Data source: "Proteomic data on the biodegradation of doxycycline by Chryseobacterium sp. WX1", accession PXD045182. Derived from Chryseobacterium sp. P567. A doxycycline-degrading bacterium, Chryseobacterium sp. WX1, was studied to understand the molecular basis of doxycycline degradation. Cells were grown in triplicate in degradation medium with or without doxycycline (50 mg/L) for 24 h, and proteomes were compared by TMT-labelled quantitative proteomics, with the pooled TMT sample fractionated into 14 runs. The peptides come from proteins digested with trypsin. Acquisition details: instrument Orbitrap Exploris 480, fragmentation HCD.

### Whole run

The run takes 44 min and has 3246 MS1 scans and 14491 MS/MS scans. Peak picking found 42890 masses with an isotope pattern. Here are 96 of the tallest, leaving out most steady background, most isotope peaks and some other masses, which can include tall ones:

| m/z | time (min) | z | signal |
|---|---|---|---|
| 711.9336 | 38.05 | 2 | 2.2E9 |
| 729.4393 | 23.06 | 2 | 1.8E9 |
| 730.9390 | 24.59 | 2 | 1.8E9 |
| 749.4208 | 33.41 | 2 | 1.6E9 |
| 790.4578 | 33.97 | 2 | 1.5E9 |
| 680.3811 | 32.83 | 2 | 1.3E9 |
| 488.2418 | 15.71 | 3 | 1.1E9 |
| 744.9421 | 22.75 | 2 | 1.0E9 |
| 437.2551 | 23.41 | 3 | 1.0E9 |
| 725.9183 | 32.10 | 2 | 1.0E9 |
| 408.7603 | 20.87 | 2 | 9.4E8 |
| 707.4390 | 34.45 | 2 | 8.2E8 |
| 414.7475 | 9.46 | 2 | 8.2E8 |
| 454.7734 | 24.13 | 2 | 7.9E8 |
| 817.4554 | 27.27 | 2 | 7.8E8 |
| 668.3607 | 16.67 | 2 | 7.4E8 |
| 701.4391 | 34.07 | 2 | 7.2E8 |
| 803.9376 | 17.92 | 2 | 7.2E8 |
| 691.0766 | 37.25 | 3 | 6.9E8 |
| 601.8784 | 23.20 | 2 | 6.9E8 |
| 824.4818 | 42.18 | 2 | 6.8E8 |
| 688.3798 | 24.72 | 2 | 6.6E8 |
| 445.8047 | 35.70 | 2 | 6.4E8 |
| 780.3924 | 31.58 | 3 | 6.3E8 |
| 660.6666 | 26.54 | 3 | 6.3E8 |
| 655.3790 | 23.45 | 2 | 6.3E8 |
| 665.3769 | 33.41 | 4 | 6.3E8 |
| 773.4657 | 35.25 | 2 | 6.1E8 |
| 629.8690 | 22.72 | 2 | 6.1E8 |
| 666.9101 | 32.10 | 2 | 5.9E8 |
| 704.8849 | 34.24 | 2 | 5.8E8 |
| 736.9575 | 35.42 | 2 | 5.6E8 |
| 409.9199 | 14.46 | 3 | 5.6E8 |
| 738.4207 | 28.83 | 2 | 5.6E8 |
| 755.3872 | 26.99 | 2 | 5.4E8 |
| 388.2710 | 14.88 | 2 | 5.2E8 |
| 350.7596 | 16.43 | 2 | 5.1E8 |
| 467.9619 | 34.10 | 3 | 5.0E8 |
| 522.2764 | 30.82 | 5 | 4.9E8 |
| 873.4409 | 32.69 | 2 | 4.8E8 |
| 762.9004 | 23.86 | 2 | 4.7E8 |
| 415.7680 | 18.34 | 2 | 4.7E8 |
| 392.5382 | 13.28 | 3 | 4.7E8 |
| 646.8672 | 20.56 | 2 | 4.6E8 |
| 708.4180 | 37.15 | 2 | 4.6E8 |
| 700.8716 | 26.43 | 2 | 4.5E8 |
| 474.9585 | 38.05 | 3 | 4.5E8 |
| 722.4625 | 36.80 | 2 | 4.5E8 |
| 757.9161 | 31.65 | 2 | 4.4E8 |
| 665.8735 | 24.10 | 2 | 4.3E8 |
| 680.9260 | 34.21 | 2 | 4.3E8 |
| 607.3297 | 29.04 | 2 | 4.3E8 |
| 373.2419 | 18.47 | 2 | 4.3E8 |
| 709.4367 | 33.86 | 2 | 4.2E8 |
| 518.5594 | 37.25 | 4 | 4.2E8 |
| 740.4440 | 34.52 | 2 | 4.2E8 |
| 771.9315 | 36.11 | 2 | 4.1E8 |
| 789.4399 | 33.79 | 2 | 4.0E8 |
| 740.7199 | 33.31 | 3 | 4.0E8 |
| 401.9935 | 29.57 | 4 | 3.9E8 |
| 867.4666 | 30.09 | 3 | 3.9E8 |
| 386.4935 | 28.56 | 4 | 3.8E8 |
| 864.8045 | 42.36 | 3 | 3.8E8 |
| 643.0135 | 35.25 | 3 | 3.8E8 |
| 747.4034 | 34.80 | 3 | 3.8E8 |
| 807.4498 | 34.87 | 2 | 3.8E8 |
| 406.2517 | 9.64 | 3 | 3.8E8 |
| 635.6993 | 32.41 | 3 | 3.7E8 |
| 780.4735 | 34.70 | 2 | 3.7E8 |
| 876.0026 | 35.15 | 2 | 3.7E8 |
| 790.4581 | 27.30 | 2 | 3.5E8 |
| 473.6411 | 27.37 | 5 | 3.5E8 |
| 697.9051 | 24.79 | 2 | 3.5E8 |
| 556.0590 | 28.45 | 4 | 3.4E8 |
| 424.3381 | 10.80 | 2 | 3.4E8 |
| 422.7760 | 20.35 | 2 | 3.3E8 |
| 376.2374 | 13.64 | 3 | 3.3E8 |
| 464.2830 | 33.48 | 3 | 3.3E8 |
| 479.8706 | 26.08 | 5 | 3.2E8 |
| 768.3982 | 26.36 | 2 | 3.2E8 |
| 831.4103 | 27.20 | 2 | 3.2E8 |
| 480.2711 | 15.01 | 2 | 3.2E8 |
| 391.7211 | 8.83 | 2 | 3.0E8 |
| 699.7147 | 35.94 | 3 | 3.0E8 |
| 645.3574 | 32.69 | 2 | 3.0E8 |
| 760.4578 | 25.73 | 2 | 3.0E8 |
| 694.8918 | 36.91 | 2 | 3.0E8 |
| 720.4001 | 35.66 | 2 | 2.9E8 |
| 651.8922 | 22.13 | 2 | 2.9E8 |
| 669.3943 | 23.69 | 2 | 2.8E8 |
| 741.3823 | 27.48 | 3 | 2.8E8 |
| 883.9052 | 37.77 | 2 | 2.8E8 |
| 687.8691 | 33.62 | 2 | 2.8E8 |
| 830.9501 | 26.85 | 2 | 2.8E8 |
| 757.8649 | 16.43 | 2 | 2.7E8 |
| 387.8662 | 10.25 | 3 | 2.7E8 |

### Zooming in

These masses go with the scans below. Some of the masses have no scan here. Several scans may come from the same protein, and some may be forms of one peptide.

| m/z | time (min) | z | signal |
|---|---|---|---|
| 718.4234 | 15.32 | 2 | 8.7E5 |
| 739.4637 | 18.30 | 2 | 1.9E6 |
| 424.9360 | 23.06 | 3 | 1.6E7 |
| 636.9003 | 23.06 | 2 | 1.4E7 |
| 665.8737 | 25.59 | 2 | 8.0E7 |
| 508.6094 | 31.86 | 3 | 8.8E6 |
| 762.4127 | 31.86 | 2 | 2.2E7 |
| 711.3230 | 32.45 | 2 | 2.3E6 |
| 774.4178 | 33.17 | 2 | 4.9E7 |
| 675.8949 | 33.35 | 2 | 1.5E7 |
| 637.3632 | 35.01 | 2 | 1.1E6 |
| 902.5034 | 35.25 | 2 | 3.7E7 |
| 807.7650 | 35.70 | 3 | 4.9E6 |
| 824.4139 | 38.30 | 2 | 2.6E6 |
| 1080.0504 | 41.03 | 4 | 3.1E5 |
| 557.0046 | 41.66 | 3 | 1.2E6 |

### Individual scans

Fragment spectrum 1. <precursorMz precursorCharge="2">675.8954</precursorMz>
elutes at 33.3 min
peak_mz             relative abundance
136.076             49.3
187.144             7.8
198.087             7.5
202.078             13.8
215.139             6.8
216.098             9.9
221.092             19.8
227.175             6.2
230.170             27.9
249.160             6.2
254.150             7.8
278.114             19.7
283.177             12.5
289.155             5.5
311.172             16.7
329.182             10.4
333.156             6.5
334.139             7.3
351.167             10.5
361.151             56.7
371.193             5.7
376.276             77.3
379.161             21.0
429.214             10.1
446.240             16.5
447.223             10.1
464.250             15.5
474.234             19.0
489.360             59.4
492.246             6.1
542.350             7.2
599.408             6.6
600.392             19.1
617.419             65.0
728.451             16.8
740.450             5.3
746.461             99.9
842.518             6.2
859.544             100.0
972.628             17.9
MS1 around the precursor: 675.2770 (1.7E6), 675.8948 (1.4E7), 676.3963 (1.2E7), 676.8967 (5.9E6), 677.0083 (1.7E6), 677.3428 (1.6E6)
Rank 1: YGGTILEQLK(+229.16) (99%)
Protein: Valine--tRNA ligase (valS, A0A5R9PMK1, Chryseobacterium indologenes)
Peak labels: 376.276 is y1 | 489.360 is y2 | 617.419 is y3 | 746.461 is y4 | 859.544 is y5 | 972.628 is y6 | 221.092 is b2 | 278.114 is b3 | 379.161 is b4 | 492.246 is b5 | 599.408 is y3-H2O | 600.392 is y3-NH3 | 728.451 is y4-H2O | 842.518 is y5-NH3 | 361.151 is b4-H2O | 474.234 is b5-H2O | 351.167 is a4 | 464.250 is a5 | 187.144 is internal TI-CO | 198.087 is internal GGT-H2O | 215.139 is internal TI | 216.098 is internal GGT | 227.175 is internal IL | 329.182 is internal GGTI | 371.193 is internal LEQ | 136.076 is immonium Y | 230.170 is cleaved tag

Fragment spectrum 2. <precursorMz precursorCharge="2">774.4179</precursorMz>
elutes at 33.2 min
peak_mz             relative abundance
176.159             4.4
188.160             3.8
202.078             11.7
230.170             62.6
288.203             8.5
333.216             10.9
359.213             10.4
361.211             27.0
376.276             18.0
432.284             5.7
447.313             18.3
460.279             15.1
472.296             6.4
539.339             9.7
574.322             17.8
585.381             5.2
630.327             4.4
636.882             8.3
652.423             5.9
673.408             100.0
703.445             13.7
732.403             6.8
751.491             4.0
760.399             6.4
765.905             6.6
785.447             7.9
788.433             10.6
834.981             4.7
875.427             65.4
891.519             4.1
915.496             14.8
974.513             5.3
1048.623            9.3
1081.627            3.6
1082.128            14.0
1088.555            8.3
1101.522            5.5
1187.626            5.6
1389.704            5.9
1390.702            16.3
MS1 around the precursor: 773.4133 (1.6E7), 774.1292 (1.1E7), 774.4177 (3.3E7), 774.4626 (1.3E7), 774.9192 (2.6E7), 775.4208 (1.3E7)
Rank 1: (+229.16)-MVNWDPEAK(+229.16) (99%)
Protein: Valine--tRNA ligase (valS, A0A5R9PMK1, Chryseobacterium indologenes)
Peak labels: 376.276 is y1 | 447.313 is y2 | 673.408 is y4 | 788.433 is y5 | 974.513 is y6 | 1088.555 is y7 | 1187.626 is y8 | 361.211 is b1 | 460.279 is b2 | 574.322 is b3 | 760.399 is b4 | 875.427 is b5 | 1101.522 is b7 | 333.216 is a1 | 432.284 is a2 | 732.403 is a4 | 765.905 is parent-NH3²⁺ | 230.170 is cleaved tag

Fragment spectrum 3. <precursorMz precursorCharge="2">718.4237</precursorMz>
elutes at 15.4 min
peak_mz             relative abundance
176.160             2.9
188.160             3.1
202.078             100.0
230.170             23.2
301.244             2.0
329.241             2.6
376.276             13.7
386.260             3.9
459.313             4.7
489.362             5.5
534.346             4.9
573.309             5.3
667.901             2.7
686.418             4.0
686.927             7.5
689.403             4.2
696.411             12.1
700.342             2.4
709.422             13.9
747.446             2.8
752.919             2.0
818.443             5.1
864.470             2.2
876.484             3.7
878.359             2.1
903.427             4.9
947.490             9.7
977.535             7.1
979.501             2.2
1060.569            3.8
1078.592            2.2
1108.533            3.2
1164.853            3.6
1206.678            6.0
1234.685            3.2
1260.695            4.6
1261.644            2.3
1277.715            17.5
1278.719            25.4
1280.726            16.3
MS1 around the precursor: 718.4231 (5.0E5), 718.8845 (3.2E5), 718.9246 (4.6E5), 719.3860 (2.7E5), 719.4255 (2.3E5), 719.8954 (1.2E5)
Rank 1: TK(+229.16)TEEELK(+229.16) (99%)
Protein: Valine--tRNA ligase (valS, A0A5R9PMK1, Chryseobacterium indologenes)
Peak labels: 376.276 is y1 | 489.362 is y2 | 747.446 is y4 | 876.484 is y5 | 977.535 is y6 | 667.901 is y7²⁺ | 459.313 is b2 | 689.403 is b4 | 818.443 is b5 | 947.490 is b6 | 1060.569 is b7 | 709.422 is parent-H2O²⁺ | 230.170 is cleaved tag

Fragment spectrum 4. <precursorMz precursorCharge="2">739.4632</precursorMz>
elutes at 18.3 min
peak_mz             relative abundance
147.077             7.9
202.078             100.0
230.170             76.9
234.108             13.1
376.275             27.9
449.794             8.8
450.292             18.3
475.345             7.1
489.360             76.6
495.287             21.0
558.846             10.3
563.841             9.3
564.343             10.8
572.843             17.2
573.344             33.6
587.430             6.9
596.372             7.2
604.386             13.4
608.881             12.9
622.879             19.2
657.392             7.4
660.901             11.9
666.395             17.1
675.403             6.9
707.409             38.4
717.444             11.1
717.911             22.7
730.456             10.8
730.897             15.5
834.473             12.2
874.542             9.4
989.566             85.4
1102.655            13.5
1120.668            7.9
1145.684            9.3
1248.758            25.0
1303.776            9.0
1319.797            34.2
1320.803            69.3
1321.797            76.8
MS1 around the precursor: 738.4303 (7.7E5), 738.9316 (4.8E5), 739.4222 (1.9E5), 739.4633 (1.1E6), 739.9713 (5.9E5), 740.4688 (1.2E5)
Rank 1: (+229.16)-GK(+229.16)TEDLK(+229.16) (70%)
Protein: Succinate CoA transferase (EU348_15530, A0A411DQ81, Chryseobacterium indologenes), if the peptide is right
Peak labels: 376.275 is y1 | 489.360 is y2 | 604.386 is y3 | 834.473 is y5 | 596.372 is y6²⁺ | 874.542 is b4 | 989.566 is b5 | 495.287 is b5²⁺ | 1102.655 is b6 | 730.456 is parent-H2O²⁺ | 230.170 is cleaved tag

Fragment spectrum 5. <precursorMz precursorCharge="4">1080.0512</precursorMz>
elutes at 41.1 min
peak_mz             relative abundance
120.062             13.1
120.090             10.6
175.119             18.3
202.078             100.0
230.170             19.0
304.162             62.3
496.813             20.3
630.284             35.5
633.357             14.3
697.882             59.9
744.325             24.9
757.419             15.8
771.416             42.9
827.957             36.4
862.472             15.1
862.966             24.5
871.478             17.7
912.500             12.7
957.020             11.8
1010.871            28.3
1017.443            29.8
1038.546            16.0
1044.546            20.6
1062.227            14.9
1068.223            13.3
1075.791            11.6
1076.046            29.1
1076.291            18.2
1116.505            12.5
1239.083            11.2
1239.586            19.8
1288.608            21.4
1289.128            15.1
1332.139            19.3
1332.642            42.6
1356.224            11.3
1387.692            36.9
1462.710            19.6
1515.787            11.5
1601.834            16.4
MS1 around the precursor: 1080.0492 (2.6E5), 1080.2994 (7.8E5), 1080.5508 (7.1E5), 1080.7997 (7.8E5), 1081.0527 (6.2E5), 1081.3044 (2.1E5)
Rank 1: (+229.16)-YK(+229.16)IEGSEEFLSVATTRPETIFGDTAVC(+57.02)INPNDER (90%)
Protein: Valine--tRNA ligase (valS, A0A5R9PMK1, Chryseobacterium indologenes)
Peak labels: 175.119 is y1 | 304.162 is y2 | 630.284 is y5 | 744.325 is y6 | 1017.443 is y8 | 1116.505 is y9 | 1239.083 is y22²⁺ | 1332.139 is y24²⁺ | 496.813 is b4²⁺ | 633.357 is b7²⁺ | 697.882 is b8²⁺ | 771.416 is b9²⁺ | 827.957 is b10²⁺ | 871.478 is b11²⁺ | 757.419 is b16³⁺ | 862.472 is b11-H2O²⁺ | 862.966 is b11-NH3²⁺ | 912.500 is b12-NH3²⁺ | 1075.791 is parent-NH3⁴⁺ | 230.170 is cleaved tag | 1076.046 is parent-NH3⁴⁺+i | 1076.291 is parent-NH3⁴⁺+2i | 1239.586 is y22²⁺+i | 1332.642 is y24²⁺+i

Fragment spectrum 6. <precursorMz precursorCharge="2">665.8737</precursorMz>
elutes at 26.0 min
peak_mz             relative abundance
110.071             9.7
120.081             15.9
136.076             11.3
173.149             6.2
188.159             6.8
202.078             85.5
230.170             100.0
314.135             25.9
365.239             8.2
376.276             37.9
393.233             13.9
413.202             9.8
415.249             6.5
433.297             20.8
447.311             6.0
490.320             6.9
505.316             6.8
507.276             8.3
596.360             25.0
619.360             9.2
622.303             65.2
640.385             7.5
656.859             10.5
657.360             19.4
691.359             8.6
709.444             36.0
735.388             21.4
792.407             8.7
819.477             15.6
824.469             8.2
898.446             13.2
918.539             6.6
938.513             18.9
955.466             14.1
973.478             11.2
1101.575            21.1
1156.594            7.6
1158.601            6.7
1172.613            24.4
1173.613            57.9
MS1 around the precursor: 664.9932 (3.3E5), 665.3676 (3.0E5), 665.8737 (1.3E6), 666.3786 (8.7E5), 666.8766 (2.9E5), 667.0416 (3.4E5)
Rank 1: (+229.16)-YNDIYGK(+229.16) (90%)
Protein: Uncharacterized protein (EU348_05625, A0A411DK28, Chryseobacterium indologenes)
Peak labels: 376.276 is y1 | 433.297 is y2 | 596.360 is y3 | 709.444 is y4 | 824.469 is y5 | 938.513 is y6 | 393.233 is b1 | 507.276 is b2 | 622.303 is b3 | 735.388 is b4 | 898.446 is b5 | 955.466 is b6 | 365.239 is a1 | 657.360 is parent-NH3²⁺ | 136.076 is immonium Y | 230.170 is cleaved tag

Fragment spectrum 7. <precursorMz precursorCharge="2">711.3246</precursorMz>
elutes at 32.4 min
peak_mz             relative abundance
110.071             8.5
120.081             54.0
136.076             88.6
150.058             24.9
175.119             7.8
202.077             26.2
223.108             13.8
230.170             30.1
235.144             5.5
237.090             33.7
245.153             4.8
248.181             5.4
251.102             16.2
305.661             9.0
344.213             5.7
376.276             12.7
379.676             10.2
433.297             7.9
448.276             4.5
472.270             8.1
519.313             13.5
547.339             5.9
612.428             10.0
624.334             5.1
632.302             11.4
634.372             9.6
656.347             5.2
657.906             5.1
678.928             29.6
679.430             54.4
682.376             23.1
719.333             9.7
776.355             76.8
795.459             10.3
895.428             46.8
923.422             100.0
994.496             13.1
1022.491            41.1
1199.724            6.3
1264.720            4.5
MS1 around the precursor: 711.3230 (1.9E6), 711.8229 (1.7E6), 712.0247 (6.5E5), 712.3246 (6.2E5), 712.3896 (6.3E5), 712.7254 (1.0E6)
Rank 1: (+229.16)-NQC(+57.02)SGFVYSM (99%)
Protein: Beta-ketoacyl-[acyl-carrier-protein] synthase III (fabH, A0A411DIT0, Chryseobacterium indologenes)
Peak labels: 150.058 is y1 | 237.090 is y2 | 344.213 is b1 | 472.270 is b2 | 632.302 is b3 | 719.333 is b4 | 776.355 is b5 | 923.422 is b6 | 1022.491 is b7 | 895.428 is a6 | 994.496 is a7 | 223.108 is internal YS-CO | 251.102 is internal YS | 120.081 is immonium F | 136.076 is immonium Y | 230.170 is cleaved tag

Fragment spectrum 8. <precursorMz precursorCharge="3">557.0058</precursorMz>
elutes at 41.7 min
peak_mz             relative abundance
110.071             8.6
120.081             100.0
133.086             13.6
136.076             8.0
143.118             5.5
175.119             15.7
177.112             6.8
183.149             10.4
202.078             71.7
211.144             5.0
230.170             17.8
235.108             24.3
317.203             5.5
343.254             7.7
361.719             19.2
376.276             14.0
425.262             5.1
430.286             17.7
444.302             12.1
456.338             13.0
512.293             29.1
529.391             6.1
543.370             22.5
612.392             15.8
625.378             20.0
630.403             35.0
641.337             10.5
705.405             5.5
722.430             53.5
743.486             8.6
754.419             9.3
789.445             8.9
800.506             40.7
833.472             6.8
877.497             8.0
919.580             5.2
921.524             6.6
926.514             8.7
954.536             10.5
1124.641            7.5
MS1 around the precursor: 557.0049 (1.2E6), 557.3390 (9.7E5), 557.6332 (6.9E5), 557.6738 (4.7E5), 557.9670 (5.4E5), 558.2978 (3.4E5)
Rank 1: (+229.16)-SLISLGFPLSHLR (50%); alternatively (+229.16)-SLISLGFPISHLR (50%)
Protein: ABC transporter permease (EG352_19070, A0AAD1DWY5, Chryseobacterium indologenes)
Peak labels for the first candidate: 175.119 is y1 | 425.262 is y3 | 512.293 is y4 | 625.378 is y5 | 722.430 is y6 | 361.719 is y6²⁺ | 926.514 is y8 | 317.203 is b1 | 430.286 is b2 | 543.370 is b3 | 630.403 is b4 | 743.486 is b5 | 800.506 is b6 | 705.405 is y6-NH3 | 612.392 is b4-H2O | 183.149 is internal PL-CO | 211.144 is internal PL | 110.071 is immonium H | 120.081 is immonium F | 230.170 is cleaved tag

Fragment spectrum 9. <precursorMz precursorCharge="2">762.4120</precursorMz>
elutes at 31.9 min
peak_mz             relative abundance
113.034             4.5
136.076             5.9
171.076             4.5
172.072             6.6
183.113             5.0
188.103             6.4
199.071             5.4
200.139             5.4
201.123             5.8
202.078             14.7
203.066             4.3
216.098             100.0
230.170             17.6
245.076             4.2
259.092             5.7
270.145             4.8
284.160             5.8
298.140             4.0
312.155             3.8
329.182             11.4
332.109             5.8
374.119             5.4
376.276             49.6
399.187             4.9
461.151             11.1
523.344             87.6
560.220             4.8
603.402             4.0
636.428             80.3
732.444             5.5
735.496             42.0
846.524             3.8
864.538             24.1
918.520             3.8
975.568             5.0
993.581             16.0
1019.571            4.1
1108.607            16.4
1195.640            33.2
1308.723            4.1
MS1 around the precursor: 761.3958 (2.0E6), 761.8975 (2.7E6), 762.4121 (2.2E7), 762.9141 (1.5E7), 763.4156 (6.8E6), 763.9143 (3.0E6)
Rank 1: TNISDEEVIFK(+229.16) (99%)
Protein: Valine--tRNA ligase (valS, A0A5R9PMK1, Chryseobacterium indologenes)
Peak labels: 376.276 is y1 | 523.344 is y2 | 636.428 is y3 | 735.496 is y4 | 864.538 is y5 | 993.581 is y6 | 1108.607 is y7 | 1195.640 is y8 | 1308.723 is y9 | 216.098 is b2 | 329.182 is b3 | 846.524 is y5-H2O | 975.568 is y6-H2O | 199.071 is b2-NH3 | 312.155 is b3-NH3 | 399.187 is b4-NH3 | 188.103 is a2 | 183.113 is internal IS-H2O | 201.123 is internal IS | 203.066 is internal SD | 245.076 is internal DE | 259.092 is internal EE | 332.109 is internal SDE | 374.119 is internal DEE | 461.151 is internal SDEE | 230.170 is cleaved tag

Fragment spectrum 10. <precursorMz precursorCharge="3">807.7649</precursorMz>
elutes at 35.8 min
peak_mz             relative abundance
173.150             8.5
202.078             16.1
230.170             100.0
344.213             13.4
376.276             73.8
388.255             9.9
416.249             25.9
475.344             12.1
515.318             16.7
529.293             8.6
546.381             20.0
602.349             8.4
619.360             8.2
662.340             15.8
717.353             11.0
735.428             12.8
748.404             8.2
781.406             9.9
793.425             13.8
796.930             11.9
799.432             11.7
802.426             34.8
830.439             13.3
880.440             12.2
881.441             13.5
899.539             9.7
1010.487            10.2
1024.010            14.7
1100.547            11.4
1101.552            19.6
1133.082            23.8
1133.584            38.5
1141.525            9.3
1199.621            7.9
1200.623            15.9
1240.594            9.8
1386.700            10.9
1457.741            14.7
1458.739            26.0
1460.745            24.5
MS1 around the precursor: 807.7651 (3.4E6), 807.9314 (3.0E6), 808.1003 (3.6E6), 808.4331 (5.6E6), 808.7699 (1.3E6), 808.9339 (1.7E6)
Rank 1: (+229.16)-NANMGFPVSNTPVLEQDK(+229.16) as its M+2 isotope (85%)
Protein: Uncharacterized protein (EU348_05625, A0A411DK28, Chryseobacterium indologenes)
Peak labels: 376.276 is y1 | 619.360 is y3 | 748.404 is y4 | 344.213 is b1 | 529.293 is b3 | 717.353 is b5 | 230.170 is cleaved tag

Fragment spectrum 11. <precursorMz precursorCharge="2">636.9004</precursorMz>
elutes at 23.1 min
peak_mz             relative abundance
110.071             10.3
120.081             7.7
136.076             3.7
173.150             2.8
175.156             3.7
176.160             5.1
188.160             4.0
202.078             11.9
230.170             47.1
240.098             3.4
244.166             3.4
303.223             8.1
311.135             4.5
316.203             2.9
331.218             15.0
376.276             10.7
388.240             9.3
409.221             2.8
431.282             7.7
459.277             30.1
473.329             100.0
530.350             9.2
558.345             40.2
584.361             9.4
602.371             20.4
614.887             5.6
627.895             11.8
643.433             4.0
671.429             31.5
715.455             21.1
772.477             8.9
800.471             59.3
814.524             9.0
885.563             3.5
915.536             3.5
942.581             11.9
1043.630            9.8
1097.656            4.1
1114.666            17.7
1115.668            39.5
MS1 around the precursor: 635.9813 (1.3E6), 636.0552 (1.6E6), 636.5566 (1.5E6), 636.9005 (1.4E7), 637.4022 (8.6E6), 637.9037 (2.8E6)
Rank 1: (+229.16)-TGAVIEPK(+229.16) (99%)
Protein: Valine--tRNA ligase (valS, A0A5R9PMK1, Chryseobacterium indologenes)
Peak labels: 376.276 is y1 | 473.329 is y2 | 602.371 is y3 | 715.455 is y4 | 814.524 is y5 | 885.563 is y6 | 942.581 is y7 | 331.218 is b1 | 388.240 is b2 | 459.277 is b3 | 558.345 is b4 | 671.429 is b5 | 800.471 is b6 | 584.361 is y3-H2O | 303.223 is a1 | 431.282 is a3 | 530.350 is a4 | 643.433 is a5 | 772.477 is a6 | 627.895 is parent-H2O²⁺ | 230.170 is cleaved tag

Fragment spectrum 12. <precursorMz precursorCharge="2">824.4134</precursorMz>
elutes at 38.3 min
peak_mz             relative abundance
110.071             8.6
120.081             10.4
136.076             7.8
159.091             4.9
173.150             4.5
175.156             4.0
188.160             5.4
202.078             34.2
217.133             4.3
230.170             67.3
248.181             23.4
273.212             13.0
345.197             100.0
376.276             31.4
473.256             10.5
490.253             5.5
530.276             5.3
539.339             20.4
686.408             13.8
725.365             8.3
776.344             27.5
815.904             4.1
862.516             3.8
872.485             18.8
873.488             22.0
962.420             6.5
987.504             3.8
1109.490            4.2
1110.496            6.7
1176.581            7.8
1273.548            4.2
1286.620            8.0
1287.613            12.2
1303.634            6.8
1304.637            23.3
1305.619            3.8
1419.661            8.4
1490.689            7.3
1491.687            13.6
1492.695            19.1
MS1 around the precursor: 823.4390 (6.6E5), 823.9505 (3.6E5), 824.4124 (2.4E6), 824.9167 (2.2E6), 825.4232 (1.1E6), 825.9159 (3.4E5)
Rank 1: (+229.16)-N(+0.98)QGMDWFYK(+229.16) (99%)
Protein: Uncharacterized protein (EU348_05625, A0A411DK28, Chryseobacterium indologenes)
Peak labels: 376.276 is y1 | 539.339 is y2 | 686.408 is y3 | 872.485 is y4 | 987.504 is y5 | 1303.634 is y8 | 345.197 is b1 | 473.256 is b2 | 530.276 is b3 | 776.344 is b5 | 962.420 is b6 | 1109.490 is b7 | 815.904 is parent-NH3²⁺ | 120.081 is immonium F | 136.076 is immonium Y | 159.091 is immonium W | 230.170 is cleaved tag

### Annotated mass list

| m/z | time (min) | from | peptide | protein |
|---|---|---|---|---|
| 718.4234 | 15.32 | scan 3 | TK(+229.16)TEEELK(+229.16) | valS |
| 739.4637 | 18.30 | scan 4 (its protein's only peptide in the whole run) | (+229.16)-GK(+229.16)TEDLK(+229.16) (uncertain) | Succinate CoA transferase (A0A411DQ81), if the peptide is right (rests on one peptide) |
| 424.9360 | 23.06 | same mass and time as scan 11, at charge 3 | (+229.16)-TGAVIEPK(+229.16) | valS |
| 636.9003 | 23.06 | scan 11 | (+229.16)-TGAVIEPK(+229.16) | valS |
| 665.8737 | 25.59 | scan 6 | (+229.16)-YNDIYGK(+229.16) | Uncharacterized protein (A0A411DK28) |
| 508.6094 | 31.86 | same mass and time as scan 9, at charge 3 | TNISDEEVIFK(+229.16) | valS |
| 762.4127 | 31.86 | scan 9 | TNISDEEVIFK(+229.16) | valS |
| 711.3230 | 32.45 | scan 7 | (+229.16)-NQC(+57.02)SGFVYSM | fabH |
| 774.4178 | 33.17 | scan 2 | (+229.16)-MVNWDPEAK(+229.16) | valS |
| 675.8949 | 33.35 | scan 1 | YGGTILEQLK(+229.16) | valS |
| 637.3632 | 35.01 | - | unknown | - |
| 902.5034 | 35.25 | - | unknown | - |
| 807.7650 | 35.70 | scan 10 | (+229.16)-NANMGFPVSNTPVLEQDK(+229.16) as its M+2 isotope | Uncharacterized protein (A0A411DK28) |
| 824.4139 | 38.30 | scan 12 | (+229.16)-N(+0.98)QGMDWFYK(+229.16) | Uncharacterized protein (A0A411DK28) |
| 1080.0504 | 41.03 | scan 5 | (+229.16)-YK(+229.16)IEGSEEFLSVATTRPETIFGDTAVC(+57.02)INPNDER | valS |
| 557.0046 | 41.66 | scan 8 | (+229.16)-SLISLGFPLSHLR (I or L uncertain) | ABC transporter permease (A0AAD1DWY5) |

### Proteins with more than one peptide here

- Scans 1, 2, 3, 5, 9 and 11: 6 peptides of Valine--tRNA ligase (valS, A0A5R9PMK1, Chryseobacterium indologenes). These scans cover residues 121-130, 172-191, 202-235, 346-353 and 813-820 of its 871 residues.
- Scans 6, 10 and 12: 3 peptides of Uncharacterized protein (EU348_05625, A0A411DK28, Chryseobacterium indologenes). These scans cover residues 132-149, 159-167 and 206-212 of its 261 residues.